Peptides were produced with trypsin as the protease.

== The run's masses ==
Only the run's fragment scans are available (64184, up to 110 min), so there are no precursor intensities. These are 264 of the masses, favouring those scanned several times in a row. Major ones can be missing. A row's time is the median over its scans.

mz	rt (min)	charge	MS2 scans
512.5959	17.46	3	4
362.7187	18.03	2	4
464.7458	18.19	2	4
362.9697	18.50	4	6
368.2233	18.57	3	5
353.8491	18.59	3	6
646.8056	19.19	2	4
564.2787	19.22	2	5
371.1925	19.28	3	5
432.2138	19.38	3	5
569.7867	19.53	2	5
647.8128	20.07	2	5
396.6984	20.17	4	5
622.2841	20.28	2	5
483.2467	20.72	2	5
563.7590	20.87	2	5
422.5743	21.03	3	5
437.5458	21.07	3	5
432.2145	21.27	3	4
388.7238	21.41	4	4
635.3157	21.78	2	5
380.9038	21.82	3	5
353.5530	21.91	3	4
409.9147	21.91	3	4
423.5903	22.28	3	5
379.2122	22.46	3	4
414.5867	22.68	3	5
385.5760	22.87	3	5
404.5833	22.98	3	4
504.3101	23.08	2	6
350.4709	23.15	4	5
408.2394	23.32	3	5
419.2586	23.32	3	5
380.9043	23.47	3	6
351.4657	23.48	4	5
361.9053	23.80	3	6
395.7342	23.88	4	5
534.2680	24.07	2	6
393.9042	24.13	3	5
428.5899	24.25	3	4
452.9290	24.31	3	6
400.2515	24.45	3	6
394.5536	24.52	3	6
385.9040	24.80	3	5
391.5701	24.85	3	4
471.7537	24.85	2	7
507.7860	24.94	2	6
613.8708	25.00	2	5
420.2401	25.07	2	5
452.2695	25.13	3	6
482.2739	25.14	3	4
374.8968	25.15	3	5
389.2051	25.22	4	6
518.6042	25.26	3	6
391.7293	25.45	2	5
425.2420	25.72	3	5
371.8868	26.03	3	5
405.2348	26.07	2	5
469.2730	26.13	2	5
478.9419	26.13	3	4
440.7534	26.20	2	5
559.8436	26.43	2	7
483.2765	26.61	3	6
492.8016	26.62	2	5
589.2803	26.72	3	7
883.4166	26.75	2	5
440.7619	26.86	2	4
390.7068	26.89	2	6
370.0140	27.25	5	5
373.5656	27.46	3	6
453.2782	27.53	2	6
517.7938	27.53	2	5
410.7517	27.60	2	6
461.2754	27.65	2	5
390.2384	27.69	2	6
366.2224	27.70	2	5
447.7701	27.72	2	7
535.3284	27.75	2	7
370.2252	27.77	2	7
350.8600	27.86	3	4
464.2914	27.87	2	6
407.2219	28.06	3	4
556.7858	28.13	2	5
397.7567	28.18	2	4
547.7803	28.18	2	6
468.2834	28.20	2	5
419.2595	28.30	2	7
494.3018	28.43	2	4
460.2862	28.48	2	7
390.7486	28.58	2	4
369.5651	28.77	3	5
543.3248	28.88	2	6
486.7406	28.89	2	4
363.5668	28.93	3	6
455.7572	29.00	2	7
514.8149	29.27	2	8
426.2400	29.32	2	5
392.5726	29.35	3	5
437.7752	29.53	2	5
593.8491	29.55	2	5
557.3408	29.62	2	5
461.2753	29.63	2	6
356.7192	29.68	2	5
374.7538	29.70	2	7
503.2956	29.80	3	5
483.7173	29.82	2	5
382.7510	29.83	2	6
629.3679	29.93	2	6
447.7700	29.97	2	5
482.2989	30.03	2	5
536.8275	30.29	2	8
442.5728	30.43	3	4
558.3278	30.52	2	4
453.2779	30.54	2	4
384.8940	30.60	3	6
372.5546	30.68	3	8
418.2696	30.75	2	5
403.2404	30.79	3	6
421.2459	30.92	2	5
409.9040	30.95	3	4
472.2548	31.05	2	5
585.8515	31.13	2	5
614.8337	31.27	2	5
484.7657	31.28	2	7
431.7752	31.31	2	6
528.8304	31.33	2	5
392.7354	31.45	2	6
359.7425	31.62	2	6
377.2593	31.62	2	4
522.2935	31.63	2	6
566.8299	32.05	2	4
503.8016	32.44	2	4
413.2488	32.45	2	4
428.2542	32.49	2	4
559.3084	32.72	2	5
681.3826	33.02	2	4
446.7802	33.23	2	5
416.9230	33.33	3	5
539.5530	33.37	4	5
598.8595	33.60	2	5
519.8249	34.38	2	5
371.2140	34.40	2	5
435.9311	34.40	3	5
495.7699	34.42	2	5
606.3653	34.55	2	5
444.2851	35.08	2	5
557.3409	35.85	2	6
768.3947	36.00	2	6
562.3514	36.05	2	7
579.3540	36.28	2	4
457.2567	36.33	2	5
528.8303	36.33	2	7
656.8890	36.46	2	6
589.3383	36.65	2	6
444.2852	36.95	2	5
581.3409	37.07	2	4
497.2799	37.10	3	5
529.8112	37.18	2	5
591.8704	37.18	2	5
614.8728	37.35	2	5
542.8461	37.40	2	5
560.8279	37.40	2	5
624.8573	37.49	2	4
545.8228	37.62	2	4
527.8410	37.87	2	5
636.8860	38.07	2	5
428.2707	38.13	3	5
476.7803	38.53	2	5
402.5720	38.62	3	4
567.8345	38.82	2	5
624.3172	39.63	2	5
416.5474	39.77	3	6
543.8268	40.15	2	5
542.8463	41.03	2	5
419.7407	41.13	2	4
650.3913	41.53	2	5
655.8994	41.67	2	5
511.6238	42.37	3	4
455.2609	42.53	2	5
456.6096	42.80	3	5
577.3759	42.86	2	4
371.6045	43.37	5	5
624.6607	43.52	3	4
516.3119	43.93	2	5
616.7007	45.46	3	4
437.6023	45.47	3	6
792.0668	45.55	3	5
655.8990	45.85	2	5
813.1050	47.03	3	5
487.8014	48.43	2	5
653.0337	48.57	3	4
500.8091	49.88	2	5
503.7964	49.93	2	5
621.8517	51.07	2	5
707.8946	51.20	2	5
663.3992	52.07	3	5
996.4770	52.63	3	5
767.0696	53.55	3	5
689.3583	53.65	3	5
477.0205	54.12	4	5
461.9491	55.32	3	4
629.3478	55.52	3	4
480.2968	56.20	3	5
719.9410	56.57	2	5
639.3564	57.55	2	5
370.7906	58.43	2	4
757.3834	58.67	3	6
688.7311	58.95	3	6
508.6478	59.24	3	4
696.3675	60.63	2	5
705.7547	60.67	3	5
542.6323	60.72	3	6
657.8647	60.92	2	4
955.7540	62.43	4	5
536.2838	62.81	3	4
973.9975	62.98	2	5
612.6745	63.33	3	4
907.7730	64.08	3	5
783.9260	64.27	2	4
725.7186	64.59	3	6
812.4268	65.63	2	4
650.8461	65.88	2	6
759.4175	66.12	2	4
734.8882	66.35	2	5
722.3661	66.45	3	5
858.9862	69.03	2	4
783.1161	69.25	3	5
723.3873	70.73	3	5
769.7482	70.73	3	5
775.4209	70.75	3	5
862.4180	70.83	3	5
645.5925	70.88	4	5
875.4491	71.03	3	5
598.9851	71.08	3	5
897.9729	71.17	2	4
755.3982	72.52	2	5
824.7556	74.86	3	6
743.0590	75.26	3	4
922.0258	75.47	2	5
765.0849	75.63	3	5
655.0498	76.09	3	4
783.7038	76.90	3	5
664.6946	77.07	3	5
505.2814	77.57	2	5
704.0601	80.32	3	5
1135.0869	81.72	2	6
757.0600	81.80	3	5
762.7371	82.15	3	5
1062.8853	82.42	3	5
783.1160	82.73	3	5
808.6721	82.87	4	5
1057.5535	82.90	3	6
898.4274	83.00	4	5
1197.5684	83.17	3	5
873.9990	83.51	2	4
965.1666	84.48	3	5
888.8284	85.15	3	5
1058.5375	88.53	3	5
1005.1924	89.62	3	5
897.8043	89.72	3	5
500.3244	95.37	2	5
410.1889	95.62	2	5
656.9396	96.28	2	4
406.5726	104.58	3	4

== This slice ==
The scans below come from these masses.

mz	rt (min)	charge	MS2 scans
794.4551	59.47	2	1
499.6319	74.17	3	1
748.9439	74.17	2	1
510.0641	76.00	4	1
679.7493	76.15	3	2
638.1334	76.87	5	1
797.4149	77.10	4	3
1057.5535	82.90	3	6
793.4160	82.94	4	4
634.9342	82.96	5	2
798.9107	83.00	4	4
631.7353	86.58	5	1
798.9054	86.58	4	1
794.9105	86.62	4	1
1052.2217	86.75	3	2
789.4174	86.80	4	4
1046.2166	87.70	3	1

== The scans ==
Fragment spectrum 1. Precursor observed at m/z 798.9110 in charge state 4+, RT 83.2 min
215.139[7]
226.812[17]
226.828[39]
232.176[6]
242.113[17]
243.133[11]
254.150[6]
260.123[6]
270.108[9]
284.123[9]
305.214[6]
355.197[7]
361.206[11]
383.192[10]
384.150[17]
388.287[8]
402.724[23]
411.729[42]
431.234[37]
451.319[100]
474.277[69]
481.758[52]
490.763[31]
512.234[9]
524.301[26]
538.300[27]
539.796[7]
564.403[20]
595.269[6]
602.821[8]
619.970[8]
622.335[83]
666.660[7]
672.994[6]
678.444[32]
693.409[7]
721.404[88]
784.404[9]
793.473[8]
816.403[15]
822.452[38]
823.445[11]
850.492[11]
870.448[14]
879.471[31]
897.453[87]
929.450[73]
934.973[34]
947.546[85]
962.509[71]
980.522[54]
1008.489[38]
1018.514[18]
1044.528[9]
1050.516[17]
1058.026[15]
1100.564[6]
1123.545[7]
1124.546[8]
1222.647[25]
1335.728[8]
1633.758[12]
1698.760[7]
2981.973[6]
Peptide: [TMTpro]-TTDVTGTIELPEGVEM[Oxidation]VMPGDNIK[TMTpro] and a sodium ion in place of a proton (+21.982 Da), position not fixed by the fragments, probability 90%
Matched peaks:
451.319,y(1)
564.403,y(2)
678.444,y(3)
793.473,y(4)
850.492,y(5)
947.546,y(6)
474.277,y(6)++
539.796,y(7)++
929.450,y(14)++
1050.516,y(16)++
622.335,b(3)
721.404,b(4)
822.452,b(5)
879.471,b(6)
980.522,b(7)
1222.647,b(9)
1335.728,b(10)
897.453,y(14)-CH4SO++
1018.514,y(16)-CH4SO++
962.509,b(7)-H2O
693.409,a(4)
215.139,internal-TI
242.113,internal-TGT-H2O
243.133,internal-IE
260.123,internal-TGT
270.108,internal-PGD
384.150,internal-PGDN
305.214,whole tag

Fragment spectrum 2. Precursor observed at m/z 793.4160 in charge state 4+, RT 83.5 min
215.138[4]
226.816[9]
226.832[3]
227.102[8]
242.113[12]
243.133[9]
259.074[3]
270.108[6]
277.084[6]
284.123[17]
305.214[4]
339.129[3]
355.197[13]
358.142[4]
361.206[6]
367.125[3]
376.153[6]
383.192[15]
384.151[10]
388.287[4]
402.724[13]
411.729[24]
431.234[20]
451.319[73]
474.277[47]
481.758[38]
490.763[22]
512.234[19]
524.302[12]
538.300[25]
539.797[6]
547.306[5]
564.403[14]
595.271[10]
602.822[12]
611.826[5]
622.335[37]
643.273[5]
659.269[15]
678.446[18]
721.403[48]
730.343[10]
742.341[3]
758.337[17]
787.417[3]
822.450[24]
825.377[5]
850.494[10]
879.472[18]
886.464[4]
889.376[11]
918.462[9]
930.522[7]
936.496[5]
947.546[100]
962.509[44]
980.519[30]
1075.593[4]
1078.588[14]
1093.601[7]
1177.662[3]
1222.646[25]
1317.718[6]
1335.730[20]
Compared with scan 1, the neutral mass is about 21.98 Da lighter. The peaks in common include scan 1's b(10), y(1), y(2), y(3), y(5), y(6), y(6)++ and y(7)++. Shifted by that mass, divided by the ion's charge: that scan's y(14)++ to 918.462.
Peptide: [TMTpro]-TTDVTGTIELPEGVEM[Oxidation]VMPGDNIK[TMTpro], probability 99%
Matched peaks:
451.319,y(1)
564.403,y(2)
678.446,y(3)
850.494,y(5)
947.546,y(6)
474.277,y(6)++
1078.588,y(7)
539.797,y(7)++
1177.662,y(8)
918.462,y(14)++
622.335,b(3)
721.403,b(4)
822.450,b(5)
879.472,b(6)
980.519,b(7)
1093.601,b(8)
1222.646,b(9)
1335.730,b(10)
930.522,y(6)-NH3
886.464,y(14)-CH4SO++
962.509,b(7)-H2O
1075.593,b(8)-H2O
1317.718,b(10)-H2O
215.138,internal-TI
227.102,internal-PE
243.133,internal-IE
259.074,internal-EM[Oxidation]-H2O
270.108,internal-PGD
277.084,internal-EM[Oxidation]
284.123,internal-PEG
358.142,internal-VEM[Oxidation]-H2O
376.153,internal-VEM[Oxidation]
383.192,internal-PEGV
384.151,internal-PGDN
512.234,internal-PEGVE
659.269,internal-PEGVEM[Oxidation]
305.214,whole tag

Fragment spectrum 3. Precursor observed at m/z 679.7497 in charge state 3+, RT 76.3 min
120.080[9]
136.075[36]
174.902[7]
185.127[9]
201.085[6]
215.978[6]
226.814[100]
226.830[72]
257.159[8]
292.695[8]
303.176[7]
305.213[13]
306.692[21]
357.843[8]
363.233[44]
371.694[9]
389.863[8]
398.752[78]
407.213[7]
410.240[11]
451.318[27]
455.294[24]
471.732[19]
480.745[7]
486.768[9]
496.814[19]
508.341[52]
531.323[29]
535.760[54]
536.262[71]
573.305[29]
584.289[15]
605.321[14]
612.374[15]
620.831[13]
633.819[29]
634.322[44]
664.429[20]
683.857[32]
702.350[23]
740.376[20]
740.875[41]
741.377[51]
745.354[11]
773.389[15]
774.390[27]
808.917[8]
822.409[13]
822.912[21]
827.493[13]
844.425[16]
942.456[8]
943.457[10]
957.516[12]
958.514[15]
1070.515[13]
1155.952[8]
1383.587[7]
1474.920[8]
Peptide: [TMTpro]-HAVIALTSIYGVGK[TMTpro], probability 99%
Matched peaks:
451.318,y(1)
508.341,y(2)
664.429,y(4)
827.493,y(5)
257.159,b(2)++
612.374,b(3)
306.692,b(3)++
363.233,b(4)++
398.752,b(5)++
455.294,b(6)++
496.814,b(7)-H2O++
136.075,imm. Y
305.213,whole tag
Probable co-eluting peptide: [TMTpro]-NADHAEQPVVNYLLAAEAAQQR (4+), giving y(2) 303.176, y(5) 573.305, b(3) 605.321, y(6) 702.350, y(7) 773.389, y(8) 844.425, b(6) 942.456, b(7) 1070.515

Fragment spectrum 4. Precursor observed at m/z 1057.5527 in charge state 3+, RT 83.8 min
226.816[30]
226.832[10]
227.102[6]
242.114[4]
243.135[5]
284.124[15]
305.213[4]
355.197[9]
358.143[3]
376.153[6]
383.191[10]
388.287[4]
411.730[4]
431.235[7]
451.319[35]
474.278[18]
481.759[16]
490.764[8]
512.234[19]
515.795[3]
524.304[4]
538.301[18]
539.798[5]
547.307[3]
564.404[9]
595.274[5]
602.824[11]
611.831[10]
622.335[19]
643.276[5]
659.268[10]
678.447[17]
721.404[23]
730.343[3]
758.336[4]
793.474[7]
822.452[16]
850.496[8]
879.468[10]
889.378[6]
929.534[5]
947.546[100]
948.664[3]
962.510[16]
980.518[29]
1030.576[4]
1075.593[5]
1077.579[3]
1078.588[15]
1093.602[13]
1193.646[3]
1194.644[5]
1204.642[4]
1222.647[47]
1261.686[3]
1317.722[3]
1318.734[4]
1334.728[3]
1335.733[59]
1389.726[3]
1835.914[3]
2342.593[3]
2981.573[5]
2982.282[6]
The same neutral mass as scan 2, in a different charge state and at about the same time. The peaks in common include that scan's y(1), y(2), y(3), y(5), y(6), y(6)++, y(7) and y(7)++.
Peptide: [TMTpro]-TTDVTGTIELPEGVEM[Oxidation]VMPGDNIK[TMTpro], probability 98%
Matched peaks:
451.319,y(1)
564.404,y(2)
678.447,y(3)
793.474,y(4)
850.496,y(5)
947.546,y(6)
474.278,y(6)++
1078.588,y(7)
539.798,y(7)++
1835.914,y(14)
622.335,b(3)
721.404,b(4)
822.452,b(5)
879.468,b(6)
980.518,b(7)
1093.602,b(8)
1222.647,b(9)
1335.733,b(10)
929.534,y(6)-H2O
1389.726,y(10)-CH4SO
962.510,b(7)-H2O
1075.593,b(8)-H2O
1204.642,b(9)-H2O
1317.722,b(10)-H2O
1194.644,a(9)
227.102,internal-PE
243.135,internal-IE
284.124,internal-PEG
358.143,internal-VEM[Oxidation]-H2O
376.153,internal-VEM[Oxidation]
383.191,internal-PEGV
512.234,internal-PEGVE
659.268,internal-PEGVEM[Oxidation]
305.213,whole tag
1318.734,b(10)-H2O M+1

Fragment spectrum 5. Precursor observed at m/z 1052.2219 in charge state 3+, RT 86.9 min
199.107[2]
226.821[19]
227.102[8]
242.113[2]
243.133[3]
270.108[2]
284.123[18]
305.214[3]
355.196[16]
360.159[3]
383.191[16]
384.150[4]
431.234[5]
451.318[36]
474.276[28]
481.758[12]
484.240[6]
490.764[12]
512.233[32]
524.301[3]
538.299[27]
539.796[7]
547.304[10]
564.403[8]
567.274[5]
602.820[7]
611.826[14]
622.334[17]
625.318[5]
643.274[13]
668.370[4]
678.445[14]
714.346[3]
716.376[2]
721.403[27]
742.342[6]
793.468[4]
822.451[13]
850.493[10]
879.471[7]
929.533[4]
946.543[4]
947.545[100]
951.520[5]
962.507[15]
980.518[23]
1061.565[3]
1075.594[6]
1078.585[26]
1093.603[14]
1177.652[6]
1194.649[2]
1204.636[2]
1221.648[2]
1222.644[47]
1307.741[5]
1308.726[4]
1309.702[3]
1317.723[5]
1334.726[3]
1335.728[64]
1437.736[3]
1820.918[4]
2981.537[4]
Compared with scan 2, the neutral mass is about 15.99 Da lighter. The peaks in common include scan 2's y(2), y(3), y(5), y(6), y(6)++, y(7), y(7)++ and y(8).
Peptide: [TMTpro]-TTDVTGTIELPEGVEMVMPGDNIK[TMTpro], probability 99%
Matched peaks:
451.318,y(1)
564.403,y(2)
678.445,y(3)
793.468,y(4)
850.493,y(5)
947.545,y(6)
474.276,y(6)++
1078.585,y(7)
539.796,y(7)++
1177.652,y(8)
1437.736,y(10)
622.334,b(3)
721.403,b(4)
822.451,b(5)
879.471,b(6)
980.518,b(7)
1093.603,b(8)
1222.644,b(9)
1335.728,b(10)
929.533,y(6)-H2O
1061.565,y(7)-NH3
962.507,b(7)-H2O
1075.594,b(8)-H2O
1204.636,b(9)-H2O
1317.723,b(10)-H2O
1194.649,a(9)
1307.741,a(10)
199.107,internal-PE-CO
227.102,internal-PE
243.133,internal-IE
270.108,internal-PGD
284.123,internal-PEG
360.159,internal-VEM
383.191,internal-PEGV
384.150,internal-PGDN
512.233,internal-PEGVE
643.274,internal-PEGVEM
305.214,whole tag

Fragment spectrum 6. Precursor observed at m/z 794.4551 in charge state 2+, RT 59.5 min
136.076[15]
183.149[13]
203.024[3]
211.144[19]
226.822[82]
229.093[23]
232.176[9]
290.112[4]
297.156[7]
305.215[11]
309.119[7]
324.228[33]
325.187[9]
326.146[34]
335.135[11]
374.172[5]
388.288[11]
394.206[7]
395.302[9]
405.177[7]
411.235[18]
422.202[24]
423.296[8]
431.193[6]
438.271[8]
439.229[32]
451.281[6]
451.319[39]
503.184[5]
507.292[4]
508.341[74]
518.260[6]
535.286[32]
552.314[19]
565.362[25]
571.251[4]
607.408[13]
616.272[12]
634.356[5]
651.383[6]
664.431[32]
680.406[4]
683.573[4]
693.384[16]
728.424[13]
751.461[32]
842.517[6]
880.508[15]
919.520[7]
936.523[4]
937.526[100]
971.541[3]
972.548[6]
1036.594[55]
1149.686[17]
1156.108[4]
Peptide: NNPLLVGESGVGK[TMTpro], probability 99%
Matched peaks:
451.319,y(1)
508.341,y(2)
607.408,y(3)
664.431,y(4)
751.461,y(5)
880.508,y(6)
937.526,y(7)
1036.594,y(8)
1149.686,y(9)
680.406,y(11)++
229.093,b(2)
326.146,b(3)
439.229,b(4)
552.314,b(5)
651.383,b(6)
919.520,y(7)-H2O
728.424,y(12)-H2O++
309.119,b(3)-NH3
422.202,b(4)-NH3
535.286,b(5)-NH3
634.356,b(6)-NH3
411.235,a(4)
183.149,internal-PL-CO
211.144,internal-PL
324.228,internal-PLL
325.187,internal-NPL
423.296,internal-PLLV
438.271,internal-NPLL
305.215,whole tag

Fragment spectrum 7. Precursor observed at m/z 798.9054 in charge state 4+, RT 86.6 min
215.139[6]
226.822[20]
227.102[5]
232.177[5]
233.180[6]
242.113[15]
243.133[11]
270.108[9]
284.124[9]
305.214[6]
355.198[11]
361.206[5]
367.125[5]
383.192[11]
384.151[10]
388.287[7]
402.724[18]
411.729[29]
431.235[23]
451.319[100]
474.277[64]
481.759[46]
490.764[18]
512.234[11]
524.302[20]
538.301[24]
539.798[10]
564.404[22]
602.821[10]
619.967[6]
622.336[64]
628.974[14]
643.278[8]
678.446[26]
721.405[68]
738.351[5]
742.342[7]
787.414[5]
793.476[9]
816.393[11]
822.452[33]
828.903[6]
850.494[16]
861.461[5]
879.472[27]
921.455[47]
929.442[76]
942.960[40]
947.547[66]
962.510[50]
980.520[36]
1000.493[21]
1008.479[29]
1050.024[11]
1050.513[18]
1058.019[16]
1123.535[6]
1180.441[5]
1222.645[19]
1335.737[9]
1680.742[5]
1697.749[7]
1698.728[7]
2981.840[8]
Relative to scan 5, the neutral mass is about 37.95 Da heavier. Shared peaks include that scan's y(1), y(2), y(3), y(4), y(5), y(6), y(6)++ and y(7)++.
Peptide: [TMTpro]-TTDVTGTIELPEGVEMVMPGDNIK[TMTpro] and a calcium ion in place of two protons (+37.947 Da), position not fixed by the fragments, probability 90%
Matched peaks:
451.319,y(1)
564.404,y(2)
678.446,y(3)
793.476,y(4)
850.494,y(5)
947.547,y(6)
474.277,y(6)++
539.798,y(7)++
738.351,y(10)++
816.393,y(12)++
929.442,y(14)++
622.336,b(3)
721.405,b(4)
822.452,b(5)
879.472,b(6)
980.520,b(7)
1222.645,b(9)
1335.737,b(10)
861.461,b(6)-H2O
962.510,b(7)-H2O
215.139,internal-TI
227.102,internal-PE
243.133,internal-IE
270.108,internal-PGD
284.124,internal-PEG
383.192,internal-PEGV
384.151,internal-PGDN
305.214,whole tag

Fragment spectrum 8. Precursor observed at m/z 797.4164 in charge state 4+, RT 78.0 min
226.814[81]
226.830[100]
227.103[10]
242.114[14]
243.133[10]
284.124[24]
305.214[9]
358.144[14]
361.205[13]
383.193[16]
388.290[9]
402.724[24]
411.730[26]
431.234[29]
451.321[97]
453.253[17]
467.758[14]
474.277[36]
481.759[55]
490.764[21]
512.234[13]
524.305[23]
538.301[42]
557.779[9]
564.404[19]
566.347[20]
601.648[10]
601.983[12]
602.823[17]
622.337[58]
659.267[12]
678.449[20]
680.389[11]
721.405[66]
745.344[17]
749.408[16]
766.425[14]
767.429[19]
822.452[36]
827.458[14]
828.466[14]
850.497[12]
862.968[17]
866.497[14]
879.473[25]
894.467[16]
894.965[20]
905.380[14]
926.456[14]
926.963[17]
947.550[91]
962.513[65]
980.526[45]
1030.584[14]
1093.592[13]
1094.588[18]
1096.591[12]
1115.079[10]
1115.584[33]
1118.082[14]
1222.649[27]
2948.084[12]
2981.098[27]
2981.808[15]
Compared with scan 4, this peptide measures about 16.00 Da heavier. Recurring here: that scan's b(8), b(9), y(1), y(2), y(3), y(5), y(6) and y(6)++. Moved by the same mass: that scan's y(7) to 1094.588.
Peptide: [TMTpro]-TTDVTGTIELPEGVEM[Oxidation]VM[Oxidation]PGDNIK[TMTpro], probability 99%
Matched peaks:
451.321,y(1)
564.404,y(2)
678.449,y(3)
850.497,y(5)
947.550,y(6)
474.277,y(6)++
1094.588,y(7)
926.456,y(14)++
622.337,b(3)
721.405,b(4)
822.452,b(5)
879.473,b(6)
980.526,b(7)
1093.592,b(8)
1222.649,b(9)
1030.584,y(7)-CH4SO
894.467,y(14)-CH4SO++
962.513,b(7)-H2O
284.124,internal-PEG
383.193,internal-PEGV
512.234,internal-PEGVE
659.267,internal-PEGVEM[Oxidation]
305.214,whole tag
894.965,y(14)-CH4SO++ M+1
926.963,y(14)++ M+1

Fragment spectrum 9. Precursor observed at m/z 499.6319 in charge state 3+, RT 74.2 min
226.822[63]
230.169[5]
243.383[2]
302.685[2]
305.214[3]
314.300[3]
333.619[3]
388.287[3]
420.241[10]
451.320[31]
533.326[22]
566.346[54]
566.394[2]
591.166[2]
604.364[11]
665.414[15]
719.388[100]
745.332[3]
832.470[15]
Peptide: [TMTpro]-DLADLVDK[TMTpro], probability 99%
Matched peaks:
451.320,y(1)
566.346,y(2)
665.414,y(3)
420.241,b(1)
533.326,b(2)
604.364,b(3)
719.388,b(4)
832.470,b(5)
305.214,whole tag

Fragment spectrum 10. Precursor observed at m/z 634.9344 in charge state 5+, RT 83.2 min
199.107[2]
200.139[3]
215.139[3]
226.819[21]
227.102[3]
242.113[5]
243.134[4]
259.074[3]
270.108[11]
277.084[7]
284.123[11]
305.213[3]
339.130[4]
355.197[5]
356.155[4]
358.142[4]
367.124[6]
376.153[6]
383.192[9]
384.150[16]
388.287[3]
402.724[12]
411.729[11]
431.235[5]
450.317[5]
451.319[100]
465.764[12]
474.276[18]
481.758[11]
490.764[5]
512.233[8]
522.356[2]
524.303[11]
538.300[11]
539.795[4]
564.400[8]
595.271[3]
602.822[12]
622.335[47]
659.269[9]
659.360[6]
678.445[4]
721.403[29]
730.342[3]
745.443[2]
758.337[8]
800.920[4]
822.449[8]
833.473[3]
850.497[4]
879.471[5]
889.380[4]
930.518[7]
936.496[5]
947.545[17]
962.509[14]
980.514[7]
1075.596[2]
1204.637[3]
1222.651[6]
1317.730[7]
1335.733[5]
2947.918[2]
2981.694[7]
The same neutral mass as scan 4, at another charge. Shared peaks include that scan's b(10), y(1), y(2), y(3), y(5), y(6), y(6)++ and y(7)++.
Peptide: [TMTpro]-TTDVTGTIELPEGVEM[Oxidation]VMPGDNIK[TMTpro], probability 90% or [TMTpro]-TTDVTGTIELPEGVEMVM[Oxidation]PGDNIK[TMTpro], probability 5%
Localization is not certain.
Matched peaks, assuming the first:
451.319,y(1)
564.400,y(2)
678.445,y(3)
850.497,y(5)
947.545,y(6)
474.276,y(6)++
539.795,y(7)++
622.335,b(3)
721.403,b(4)
822.449,b(5)
879.471,b(6)
980.514,b(7)
1222.651,b(9)
1335.733,b(10)
833.473,y(5)-NH3
930.518,y(6)-NH3
465.764,y(6)-NH3++
962.509,b(7)-H2O
1075.596,b(8)-H2O
1204.637,b(9)-H2O
1317.730,b(10)-H2O
199.107,internal-PE-CO
215.139,internal-TI
227.102,internal-PE
243.134,internal-IE
259.074,internal-EM[Oxidation]-H2O
270.108,internal-PGD
277.084,internal-EM[Oxidation]
284.123,internal-PEG
358.142,internal-VEM[Oxidation]-H2O
376.153,internal-VEM[Oxidation]
383.192,internal-PEGV
384.150,internal-PGDN
512.233,internal-PEGVE
659.269,internal-PEGVEM[Oxidation]
305.213,whole tag

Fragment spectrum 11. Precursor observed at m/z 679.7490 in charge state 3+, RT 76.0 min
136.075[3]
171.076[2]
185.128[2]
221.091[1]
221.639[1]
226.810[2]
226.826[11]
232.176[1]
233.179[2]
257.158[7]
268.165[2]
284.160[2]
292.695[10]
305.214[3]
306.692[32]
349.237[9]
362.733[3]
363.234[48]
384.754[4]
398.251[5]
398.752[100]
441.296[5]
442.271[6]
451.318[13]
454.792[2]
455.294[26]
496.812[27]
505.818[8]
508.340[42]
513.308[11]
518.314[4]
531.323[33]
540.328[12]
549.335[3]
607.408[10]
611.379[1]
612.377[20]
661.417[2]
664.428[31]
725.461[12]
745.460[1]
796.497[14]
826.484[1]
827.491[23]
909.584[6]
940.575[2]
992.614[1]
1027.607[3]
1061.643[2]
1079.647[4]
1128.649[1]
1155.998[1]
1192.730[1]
The same precursor as scan 3 and at about the same time. The peaks in common include that scan's b(3)++, b(4)++, b(5)++, b(6)++, y(1), y(2), y(4) and y(5).
Peptide: [TMTpro]-HAVIALTSIYGVGK[TMTpro], probability 99%
Matched peaks:
451.318,y(1)
508.340,y(2)
607.408,y(3)
664.428,y(4)
827.491,y(5)
940.575,y(6)
1027.607,y(7)
1128.649,y(8)
442.271,b(1)
221.639,b(1)++
513.308,b(2)
257.158,b(2)++
612.377,b(3)
306.692,b(3)++
725.461,b(4)
363.234,b(4)++
796.497,b(5)
398.752,b(5)++
909.584,b(6)
455.294,b(6)++
505.818,b(7)++
549.335,b(8)++
992.614,b(7)-H2O
496.812,b(7)-H2O++
1079.647,b(8)-H2O
540.328,b(8)-H2O++
1192.730,b(9)-H2O
185.128,internal-IA
221.091,internal-YG
136.075,imm. Y
305.214,whole tag

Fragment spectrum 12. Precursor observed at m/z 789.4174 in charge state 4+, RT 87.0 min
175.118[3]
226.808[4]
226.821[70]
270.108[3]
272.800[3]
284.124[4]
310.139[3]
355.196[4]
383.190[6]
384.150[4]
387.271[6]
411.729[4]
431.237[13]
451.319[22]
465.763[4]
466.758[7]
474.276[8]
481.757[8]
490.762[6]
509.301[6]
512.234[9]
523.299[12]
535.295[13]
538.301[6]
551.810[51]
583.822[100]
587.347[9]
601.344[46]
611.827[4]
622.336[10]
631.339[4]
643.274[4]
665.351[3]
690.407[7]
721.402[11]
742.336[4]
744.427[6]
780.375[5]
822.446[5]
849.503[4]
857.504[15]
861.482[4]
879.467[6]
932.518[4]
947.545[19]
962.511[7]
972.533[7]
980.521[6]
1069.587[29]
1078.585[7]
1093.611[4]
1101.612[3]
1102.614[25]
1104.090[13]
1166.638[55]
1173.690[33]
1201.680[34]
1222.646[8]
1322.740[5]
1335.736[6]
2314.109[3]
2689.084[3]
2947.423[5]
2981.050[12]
Same neutral mass as scan 5, in a different charge state and at about the same time. The peaks in common include that scan's b(7), b(8), b(9), b(10), y(1), y(6), y(6)++ and y(7).
Peptide: [TMTpro]-TTDVTGTIELPEGVEMVMPGDNIK[TMTpro], probability 90%
Matched peaks:
451.319,y(1)
947.545,y(6)
474.276,y(6)++
1078.585,y(7)
622.336,b(3)
721.402,b(4)
822.446,b(5)
879.467,b(6)
980.521,b(7)
1093.611,b(8)
1222.646,b(9)
1335.736,b(10)
465.763,y(6)-NH3++
962.511,b(7)-H2O
Probable co-eluting peptide: [TMTpro]-RAEAEALGVPPDLIEDVLR (3+), giving y(1) 175.118, y(3) 387.271, y(5) 631.339, y(6) 744.427, y(7) 857.504, y(8) 972.533, y(9) 1069.587, b(8) 1102.614, y(10) 1166.638, b(9) 1201.680

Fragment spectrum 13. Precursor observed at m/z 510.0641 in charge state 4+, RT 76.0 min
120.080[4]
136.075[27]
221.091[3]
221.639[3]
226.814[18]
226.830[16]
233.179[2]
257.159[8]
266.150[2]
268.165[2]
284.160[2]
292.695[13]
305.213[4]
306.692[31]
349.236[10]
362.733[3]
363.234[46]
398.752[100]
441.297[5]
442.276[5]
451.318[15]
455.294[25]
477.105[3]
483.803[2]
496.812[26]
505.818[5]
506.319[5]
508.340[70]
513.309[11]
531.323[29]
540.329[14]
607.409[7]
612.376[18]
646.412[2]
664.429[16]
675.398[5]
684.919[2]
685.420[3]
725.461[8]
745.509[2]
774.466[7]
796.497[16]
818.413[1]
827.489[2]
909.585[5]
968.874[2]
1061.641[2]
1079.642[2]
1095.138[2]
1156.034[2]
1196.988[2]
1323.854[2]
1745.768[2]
The same neutral mass as scan 3, in a different charge state and at about the same time. The peaks in common include that scan's b(3)++, b(4)++, b(5)++, b(6)++, y(1), y(2), y(4) and y(5).
Peptide: [TMTpro]-HAVIALTSIYGVGK[TMTpro], probability 99%
Matched peaks:
451.318,y(1)
508.340,y(2)
607.409,y(3)
664.429,y(4)
827.489,y(5)
442.276,b(1)
221.639,b(1)++
513.309,b(2)
257.159,b(2)++
612.376,b(3)
306.692,b(3)++
725.461,b(4)
363.234,b(4)++
796.497,b(5)
398.752,b(5)++
909.585,b(6)
455.294,b(6)++
505.818,b(7)++
496.812,b(7)-H2O++
1079.642,b(8)-H2O
540.329,b(8)-H2O++
221.091,internal-YG
136.075,imm. Y
305.213,whole tag
506.319,b(7)++ M+1

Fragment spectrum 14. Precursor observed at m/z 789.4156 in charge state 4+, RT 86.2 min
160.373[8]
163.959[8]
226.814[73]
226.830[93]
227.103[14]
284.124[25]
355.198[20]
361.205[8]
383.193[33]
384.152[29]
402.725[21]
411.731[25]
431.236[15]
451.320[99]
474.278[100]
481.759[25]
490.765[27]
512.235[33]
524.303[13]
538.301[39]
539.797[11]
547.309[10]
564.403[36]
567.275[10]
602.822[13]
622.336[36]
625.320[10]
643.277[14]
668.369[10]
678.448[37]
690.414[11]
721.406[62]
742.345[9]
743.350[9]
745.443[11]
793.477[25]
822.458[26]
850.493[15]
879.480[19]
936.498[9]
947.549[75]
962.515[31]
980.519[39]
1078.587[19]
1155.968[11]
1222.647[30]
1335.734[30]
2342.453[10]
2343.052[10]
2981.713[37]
Same precursor as scan 12. Shared peaks include that scan's b(6), b(7), b(9), b(10), y(1), y(6), y(6)++ and y(7).
Peptide: [TMTpro]-TTDVTGTIELPEGVEMVMPGDNIK[TMTpro], probability 99%
Matched peaks:
451.320,y(1)
564.403,y(2)
678.448,y(3)
793.477,y(4)
850.493,y(5)
947.549,y(6)
474.278,y(6)++
1078.587,y(7)
539.797,y(7)++
622.336,b(3)
721.406,b(4)
822.458,b(5)
879.480,b(6)
980.519,b(7)
1222.647,b(9)
1335.734,b(10)
962.515,b(7)-H2O
227.103,internal-PE
284.124,internal-PEG
383.193,internal-PEGV
384.152,internal-PGDN
512.235,internal-PEGVE
643.277,internal-PEGVEM

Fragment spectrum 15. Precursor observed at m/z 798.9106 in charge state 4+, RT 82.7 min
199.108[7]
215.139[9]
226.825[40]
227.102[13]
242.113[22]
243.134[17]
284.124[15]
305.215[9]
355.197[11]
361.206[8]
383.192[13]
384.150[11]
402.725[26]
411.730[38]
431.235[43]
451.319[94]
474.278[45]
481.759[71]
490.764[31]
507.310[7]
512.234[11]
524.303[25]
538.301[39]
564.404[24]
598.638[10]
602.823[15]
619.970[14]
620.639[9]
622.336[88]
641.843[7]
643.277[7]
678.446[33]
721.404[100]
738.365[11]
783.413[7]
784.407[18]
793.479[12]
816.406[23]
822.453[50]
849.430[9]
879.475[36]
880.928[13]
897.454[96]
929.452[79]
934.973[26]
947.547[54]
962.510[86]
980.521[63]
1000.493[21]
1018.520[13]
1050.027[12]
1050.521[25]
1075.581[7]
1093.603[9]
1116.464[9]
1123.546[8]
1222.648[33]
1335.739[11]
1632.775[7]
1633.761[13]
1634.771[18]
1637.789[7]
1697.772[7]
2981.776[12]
Same precursor as scan 1. A modification may sit on another residue here, which would move the fragments between the two sites. Shared peaks include that scan's y(1), y(2), y(3), y(4), y(6), y(6)++, y(14)++ and y(16)++.
Peptide: [TMTpro]-TTDVTGTIELPEGVEMVM[Oxidation]PGDNIK[TMTpro] with a sodium ion in place of a proton (+21.982 Da); the site is not settled, probability 85%
Matched peaks:
451.319,y(1)
564.404,y(2)
678.446,y(3)
793.479,y(4)
947.547,y(6)
474.278,y(6)++
738.365,y(10)++
816.406,y(12)++
880.928,y(13)++
929.452,y(14)++
1050.521,y(16)++
507.310,b(2)
622.336,b(3)
721.404,b(4)
822.453,b(5)
879.475,b(6)
980.521,b(7)
1093.603,b(8)
1222.648,b(9)
1335.739,b(10)
784.407,y(12)-CH4SO++
897.454,y(14)-CH4SO++
1018.520,y(16)-CH4SO++
962.510,b(7)-H2O
199.108,internal-PE-CO
215.139,internal-TI
227.102,internal-PE
243.134,internal-IE
284.124,internal-PEG
383.192,internal-PEGV
384.150,internal-PGDN
305.215,whole tag

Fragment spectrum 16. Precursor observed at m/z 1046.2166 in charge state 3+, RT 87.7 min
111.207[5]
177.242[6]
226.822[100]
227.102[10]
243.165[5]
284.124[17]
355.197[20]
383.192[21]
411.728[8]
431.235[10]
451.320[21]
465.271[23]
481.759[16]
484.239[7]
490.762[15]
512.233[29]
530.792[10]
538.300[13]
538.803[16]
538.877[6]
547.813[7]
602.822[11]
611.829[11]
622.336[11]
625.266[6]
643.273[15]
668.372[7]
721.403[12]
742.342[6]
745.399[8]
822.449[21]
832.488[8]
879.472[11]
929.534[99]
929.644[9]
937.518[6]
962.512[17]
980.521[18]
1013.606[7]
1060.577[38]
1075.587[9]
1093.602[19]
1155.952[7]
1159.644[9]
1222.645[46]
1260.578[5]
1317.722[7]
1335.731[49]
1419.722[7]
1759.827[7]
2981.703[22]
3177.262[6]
Compared with scan 14, this peptide measures about 18.01 Da lighter. Recurring here: scan 14's b(3), b(4), b(5), b(6), b(7), b(9), b(10) and y(1). Moved by the same mass, divided by the ion's charge: that scan's y(5) to 832.488, y(6) to 929.534, y(6)++ to 465.271, y(7) to 1060.577, y(7)++ to 530.792.
Peptide: [TMTpro]-TTDVTGTIELPEGVEMVMPGD[Dehydrated]NIK[TMTpro], probability 85%
Matched peaks:
451.320,y(1)
832.488,y(5)
929.534,y(6)
465.271,y(6)++
1060.577,y(7)
530.792,y(7)++
1159.644,y(8)
1419.722,y(10)
622.336,b(3)
721.403,b(4)
822.449,b(5)
879.472,b(6)
980.521,b(7)
1093.602,b(8)
1222.645,b(9)
1335.731,b(10)
962.512,b(7)-H2O
1075.587,b(8)-H2O
1317.722,b(10)-H2O
227.102,internal-PE
284.124,internal-PEG
383.192,internal-PEGV
512.233,internal-PEGVE
643.273,internal-PEGVEM

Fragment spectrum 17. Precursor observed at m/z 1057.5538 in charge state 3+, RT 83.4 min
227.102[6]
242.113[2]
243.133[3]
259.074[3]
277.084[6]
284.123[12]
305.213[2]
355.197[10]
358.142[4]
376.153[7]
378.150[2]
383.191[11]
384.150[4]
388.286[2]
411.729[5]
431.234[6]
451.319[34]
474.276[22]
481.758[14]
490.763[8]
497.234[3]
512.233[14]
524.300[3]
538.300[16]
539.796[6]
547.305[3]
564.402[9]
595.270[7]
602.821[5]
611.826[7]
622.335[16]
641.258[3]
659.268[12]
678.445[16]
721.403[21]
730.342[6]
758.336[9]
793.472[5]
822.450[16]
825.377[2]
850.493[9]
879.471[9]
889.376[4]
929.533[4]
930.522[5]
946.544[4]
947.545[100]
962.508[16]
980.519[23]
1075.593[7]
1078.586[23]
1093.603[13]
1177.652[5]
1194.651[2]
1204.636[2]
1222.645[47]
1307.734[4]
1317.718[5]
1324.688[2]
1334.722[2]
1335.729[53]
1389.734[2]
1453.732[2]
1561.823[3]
The same precursor as scan 4 and at about the same time. The peaks in common include that scan's y(2), y(3), y(4), y(5), y(6), y(6)++, y(7) and y(7)++.
Peptide: [TMTpro]-TTDVTGTIELPEGVEM[Oxidation]VMPGDNIK[TMTpro], probability 99%
Matched peaks:
451.319,y(1)
564.402,y(2)
678.445,y(3)
793.472,y(4)
850.493,y(5)
947.545,y(6)
474.276,y(6)++
1078.586,y(7)
539.796,y(7)++
1177.652,y(8)
1324.688,y(9)
1453.732,y(10)
622.335,b(3)
721.403,b(4)
822.450,b(5)
879.471,b(6)
980.519,b(7)
1093.603,b(8)
1222.645,b(9)
1335.729,b(10)
1561.823,b(12)
929.533,y(6)-H2O
930.522,y(6)-NH3
1389.734,y(10)-CH4SO
962.508,b(7)-H2O
1075.593,b(8)-H2O
1204.636,b(9)-H2O
1317.718,b(10)-H2O
1194.651,a(9)
1307.734,a(10)
227.102,internal-PE
243.133,internal-IE
259.074,internal-EM[Oxidation]-H2O
277.084,internal-EM[Oxidation]
284.123,internal-PEG
358.142,internal-VEM[Oxidation]-H2O
376.153,internal-VEM[Oxidation]
378.150,internal-M[Oxidation]VM
383.191,internal-PEGV
384.150,internal-PGDN
497.234,internal-PGDNI
512.233,internal-PEGVE
659.268,internal-PEGVEM[Oxidation]
305.213,whole tag

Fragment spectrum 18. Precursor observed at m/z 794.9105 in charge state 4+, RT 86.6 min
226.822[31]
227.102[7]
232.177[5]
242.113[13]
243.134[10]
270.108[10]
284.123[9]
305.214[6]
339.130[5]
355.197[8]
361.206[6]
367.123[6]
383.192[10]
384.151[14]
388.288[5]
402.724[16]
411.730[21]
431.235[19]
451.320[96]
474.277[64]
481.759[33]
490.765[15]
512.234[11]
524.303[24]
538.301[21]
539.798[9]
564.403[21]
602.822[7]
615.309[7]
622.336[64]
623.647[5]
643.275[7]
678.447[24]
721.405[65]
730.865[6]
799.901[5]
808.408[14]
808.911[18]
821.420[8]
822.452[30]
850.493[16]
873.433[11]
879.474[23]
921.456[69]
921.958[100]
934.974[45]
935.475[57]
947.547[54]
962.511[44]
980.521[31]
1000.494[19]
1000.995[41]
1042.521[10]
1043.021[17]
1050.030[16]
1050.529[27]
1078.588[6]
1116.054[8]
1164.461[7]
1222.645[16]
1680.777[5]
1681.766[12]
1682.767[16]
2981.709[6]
Against scan 15, this peptide measures about 16.00 Da lighter. Shared peaks include scan 15's b(6), b(7), b(9), y(1), y(2), y(3), y(6) and y(6)++. Moved by the same mass, divided by the ion's charge: that scan's y(12)++ to 808.408, y(14)++ to 921.456, y(16)++ to 1042.521.
Peptide: [TMTpro]-TTDVTGTIELPEGVEMVMPGDNIK[TMTpro] with a sodium ion in place of a proton (+21.982 Da) (unlocalised), probability 90%
Matched peaks:
451.320,y(1)
564.403,y(2)
678.447,y(3)
850.493,y(5)
947.547,y(6)
474.277,y(6)++
1078.588,y(7)
539.798,y(7)++
808.408,y(12)++
921.456,y(14)++
1042.521,y(16)++
622.336,b(3)
721.405,b(4)
822.452,b(5)
879.474,b(6)
980.521,b(7)
1222.645,b(9)
799.901,y(12)-NH3++
962.511,b(7)-H2O
227.102,internal-PE
243.134,internal-IE
270.108,internal-PGD
284.123,internal-PEG
383.192,internal-PEGV
384.151,internal-PGDN
305.214,whole tag
808.911,y(12)++ M+1
921.958,y(14)++ M+1
1043.021,y(16)++ M+1

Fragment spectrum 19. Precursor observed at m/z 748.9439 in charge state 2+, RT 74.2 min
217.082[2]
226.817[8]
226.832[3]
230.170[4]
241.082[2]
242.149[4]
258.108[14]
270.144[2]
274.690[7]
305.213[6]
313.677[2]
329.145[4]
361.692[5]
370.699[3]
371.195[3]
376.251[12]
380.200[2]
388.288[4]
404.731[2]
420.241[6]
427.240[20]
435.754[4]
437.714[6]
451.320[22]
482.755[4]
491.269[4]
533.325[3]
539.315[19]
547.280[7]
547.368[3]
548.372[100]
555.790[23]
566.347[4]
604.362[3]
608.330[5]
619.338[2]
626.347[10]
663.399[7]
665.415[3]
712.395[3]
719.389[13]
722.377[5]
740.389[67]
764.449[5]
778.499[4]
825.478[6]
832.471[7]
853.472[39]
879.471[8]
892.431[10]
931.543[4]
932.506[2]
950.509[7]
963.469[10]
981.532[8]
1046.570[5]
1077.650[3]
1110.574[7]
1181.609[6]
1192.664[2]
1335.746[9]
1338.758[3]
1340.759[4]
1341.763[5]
The same neutral mass as scan 9, at another charge and at about the same time. The peaks in common include scan 9's b(1), b(2), b(3), b(4), b(5), y(1), y(2) and y(3).
Peptide: [TMTpro]-DLADLVDK[TMTpro], probability 90%
Matched peaks:
451.320,y(1)
566.347,y(2)
665.415,y(3)
778.499,y(4)
1077.650,y(7)
420.241,b(1)
533.325,b(2)
604.362,b(3)
719.389,b(4)
832.471,b(5)
931.543,b(6)
1046.570,b(7)
305.213,whole tag
Probable co-eluting peptide: [TMTpro]-AYSNLQEALADTDPK[TMTpro] (3+), giving b(2) 539.315, y(2) 548.372, b(3) 626.347, y(3) 663.399, b(4) 740.389, y(4) 764.449, b(5) 853.472, y(5) 879.471, y(6) 950.509, b(6) 981.532, b(7) 1110.574, b(8) 1181.609

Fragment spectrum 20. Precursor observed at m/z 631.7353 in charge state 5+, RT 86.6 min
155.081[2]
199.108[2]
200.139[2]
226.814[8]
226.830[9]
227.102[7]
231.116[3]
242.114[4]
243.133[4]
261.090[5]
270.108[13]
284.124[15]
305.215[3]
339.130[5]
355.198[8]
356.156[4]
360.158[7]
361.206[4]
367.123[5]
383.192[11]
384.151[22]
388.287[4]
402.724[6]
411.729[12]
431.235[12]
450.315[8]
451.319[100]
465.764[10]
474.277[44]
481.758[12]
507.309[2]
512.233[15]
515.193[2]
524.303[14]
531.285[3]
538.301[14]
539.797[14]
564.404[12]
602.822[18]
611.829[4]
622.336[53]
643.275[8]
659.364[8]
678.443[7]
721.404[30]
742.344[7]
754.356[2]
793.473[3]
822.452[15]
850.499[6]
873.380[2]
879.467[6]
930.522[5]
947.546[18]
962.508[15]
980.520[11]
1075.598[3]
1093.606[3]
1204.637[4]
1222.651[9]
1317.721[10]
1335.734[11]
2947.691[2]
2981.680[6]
Same neutral mass as scan 12, at another charge and at about the same time. Shared peaks include scan 12's b(6), b(7), b(8), b(9), b(10), y(1), y(6) and y(6)++.
Peptide: [TMTpro]-TTDVTGTIELPEGVEMVMPGDNIK[TMTpro], probability 99%
Matched peaks:
451.319,y(1)
564.404,y(2)
678.443,y(3)
793.473,y(4)
850.499,y(5)
947.546,y(6)
474.277,y(6)++
539.797,y(7)++
507.309,b(2)
622.336,b(3)
721.404,b(4)
822.452,b(5)
879.467,b(6)
980.520,b(7)
1093.606,b(8)
1222.651,b(9)
1335.734,b(10)
930.522,y(6)-NH3
465.764,y(6)-NH3++
531.285,y(7)-NH3++
962.508,b(7)-H2O
1075.598,b(8)-H2O
1204.637,b(9)-H2O
1317.721,b(10)-H2O
155.081,internal-PG
199.108,internal-PE-CO
227.102,internal-PE
231.116,internal-MV
243.133,internal-IE
261.090,internal-EM
270.108,internal-PGD
284.124,internal-PEG
360.158,internal-VEM
383.192,internal-PEGV
384.151,internal-PGDN
512.233,internal-PEGVE
643.275,internal-PEGVEM
305.215,whole tag

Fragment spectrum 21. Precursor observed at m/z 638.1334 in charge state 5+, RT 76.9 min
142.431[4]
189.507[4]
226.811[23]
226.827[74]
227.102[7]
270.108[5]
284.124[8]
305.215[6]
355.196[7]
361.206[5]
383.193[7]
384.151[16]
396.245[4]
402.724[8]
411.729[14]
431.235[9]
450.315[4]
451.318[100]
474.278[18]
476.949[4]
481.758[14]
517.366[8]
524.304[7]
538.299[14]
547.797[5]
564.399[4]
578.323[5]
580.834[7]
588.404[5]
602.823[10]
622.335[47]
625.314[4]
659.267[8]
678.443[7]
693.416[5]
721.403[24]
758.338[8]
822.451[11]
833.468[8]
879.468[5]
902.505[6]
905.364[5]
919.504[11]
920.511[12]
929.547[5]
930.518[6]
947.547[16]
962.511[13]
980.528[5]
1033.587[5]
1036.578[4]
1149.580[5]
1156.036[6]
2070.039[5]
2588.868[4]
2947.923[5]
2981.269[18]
Same neutral mass as scan 8, at another charge. Recurring here: that scan's b(5), b(6), b(7), y(1), y(2), y(3), y(6) and y(6)++.
Peptide: [TMTpro]-TTDVTGTIELPEGVEM[Oxidation]VM[Oxidation]PGDNIK[TMTpro], probability 90%
Matched peaks:
451.318,y(1)
564.399,y(2)
678.443,y(3)
947.547,y(6)
474.278,y(6)++
547.797,y(7)++
622.335,b(3)
721.403,b(4)
822.451,b(5)
879.468,b(6)
980.528,b(7)
833.468,y(5)-NH3
929.547,y(6)-H2O
930.518,y(6)-NH3
962.511,b(7)-H2O
227.102,internal-PE
270.108,internal-PGD
284.124,internal-PEG
383.193,internal-PEGV
384.151,internal-PGDN
659.267,internal-PEGVEM[Oxidation]
305.215,whole tag

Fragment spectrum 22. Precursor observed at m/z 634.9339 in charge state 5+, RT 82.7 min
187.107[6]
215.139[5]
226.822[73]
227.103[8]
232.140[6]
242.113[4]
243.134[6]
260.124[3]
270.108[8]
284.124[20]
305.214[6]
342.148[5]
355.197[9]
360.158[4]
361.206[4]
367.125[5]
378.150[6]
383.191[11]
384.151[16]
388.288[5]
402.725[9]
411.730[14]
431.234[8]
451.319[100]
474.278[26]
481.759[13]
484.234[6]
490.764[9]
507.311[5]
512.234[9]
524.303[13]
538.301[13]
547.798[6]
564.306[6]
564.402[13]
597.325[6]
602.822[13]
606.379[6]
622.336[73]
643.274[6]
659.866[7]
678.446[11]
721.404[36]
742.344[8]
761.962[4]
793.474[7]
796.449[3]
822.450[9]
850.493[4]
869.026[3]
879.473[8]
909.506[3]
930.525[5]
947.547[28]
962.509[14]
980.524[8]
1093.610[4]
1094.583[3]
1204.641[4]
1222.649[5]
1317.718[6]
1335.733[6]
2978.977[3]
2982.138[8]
Same neutral mass as scan 2, in a different charge state. A modification may sit on another residue here, which would move the fragments between the two sites. Shared peaks include that scan's b(9), b(10), y(1), y(2), y(3), y(5), y(6) and y(6)++.
Peptide: [TMTpro]-TTDVTGTIELPEGVEMVM[Oxidation]PGDNIK[TMTpro], probability 99%
Matched peaks:
451.319,y(1)
564.402,y(2)
678.446,y(3)
793.474,y(4)
850.493,y(5)
947.547,y(6)
474.278,y(6)++
1094.583,y(7)
547.798,y(7)++
597.325,y(8)++
507.311,b(2)
622.336,b(3)
721.404,b(4)
822.450,b(5)
879.473,b(6)
980.524,b(7)
1093.610,b(8)
1222.649,b(9)
1335.733,b(10)
930.525,y(6)-NH3
962.509,b(7)-H2O
1204.641,b(9)-H2O
1317.718,b(10)-H2O
215.139,internal-TI
227.103,internal-PE
242.113,internal-TGT-H2O
243.134,internal-IE
260.124,internal-TGT
270.108,internal-PGD
284.124,internal-PEG
342.148,internal-VEM-H2O
360.158,internal-VEM
378.150,internal-MVM[Oxidation]
383.191,internal-PEGV
384.151,internal-PGDN
512.234,internal-PEGVE
643.274,internal-PEGVEM
305.214,whole tag

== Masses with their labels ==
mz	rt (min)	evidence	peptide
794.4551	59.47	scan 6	NNPLLVGESGVGK[TMTpro]
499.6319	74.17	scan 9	[TMTpro]-DLADLVDK[TMTpro]
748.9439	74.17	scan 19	[TMTpro]-DLADLVDK[TMTpro]
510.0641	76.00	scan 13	[TMTpro]-HAVIALTSIYGVGK[TMTpro]
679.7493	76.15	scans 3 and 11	[TMTpro]-HAVIALTSIYGVGK[TMTpro]
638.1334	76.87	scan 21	[TMTpro]-TTDVTGTIELPEGVEM[Oxidation]VM[Oxidation]PGDNIK[TMTpro]
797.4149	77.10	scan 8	[TMTpro]-TTDVTGTIELPEGVEM[Oxidation]VM[Oxidation]PGDNIK[TMTpro]
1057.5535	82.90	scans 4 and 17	[TMTpro]-TTDVTGTIELPEGVEM[Oxidation]VMPGDNIK[TMTpro]
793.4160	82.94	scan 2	[TMTpro]-TTDVTGTIELPEGVEM[Oxidation]VMPGDNIK[TMTpro]
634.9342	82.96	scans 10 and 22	[TMTpro]-TTDVTGTIELPEGVEMVM[Oxidation]PGDNIK[TMTpro]
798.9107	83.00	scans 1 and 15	[TMTpro]-TTDVTGTIELPEGVEM[Oxidation]VMPGDNIK[TMTpro] with a sodium ion in place of a proton (+21.982 Da); the site is not settled
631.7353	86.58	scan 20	[TMTpro]-TTDVTGTIELPEGVEMVMPGDNIK[TMTpro]
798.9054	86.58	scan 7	[TMTpro]-TTDVTGTIELPEGVEMVMPGDNIK[TMTpro] plus a calcium ion in place of two protons (+37.947 Da), site not determined
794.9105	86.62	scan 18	[TMTpro]-TTDVTGTIELPEGVEMVMPGDNIK[TMTpro] with a sodium ion in place of a proton (+21.982 Da); the site is not settled
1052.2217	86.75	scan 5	[TMTpro]-TTDVTGTIELPEGVEMVMPGDNIK[TMTpro]
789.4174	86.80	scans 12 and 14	[TMTpro]-TTDVTGTIELPEGVEMVMPGDNIK[TMTpro]
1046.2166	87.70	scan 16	[TMTpro]-TTDVTGTIELPEGVEMVMPGD[Dehydrated]NIK[TMTpro]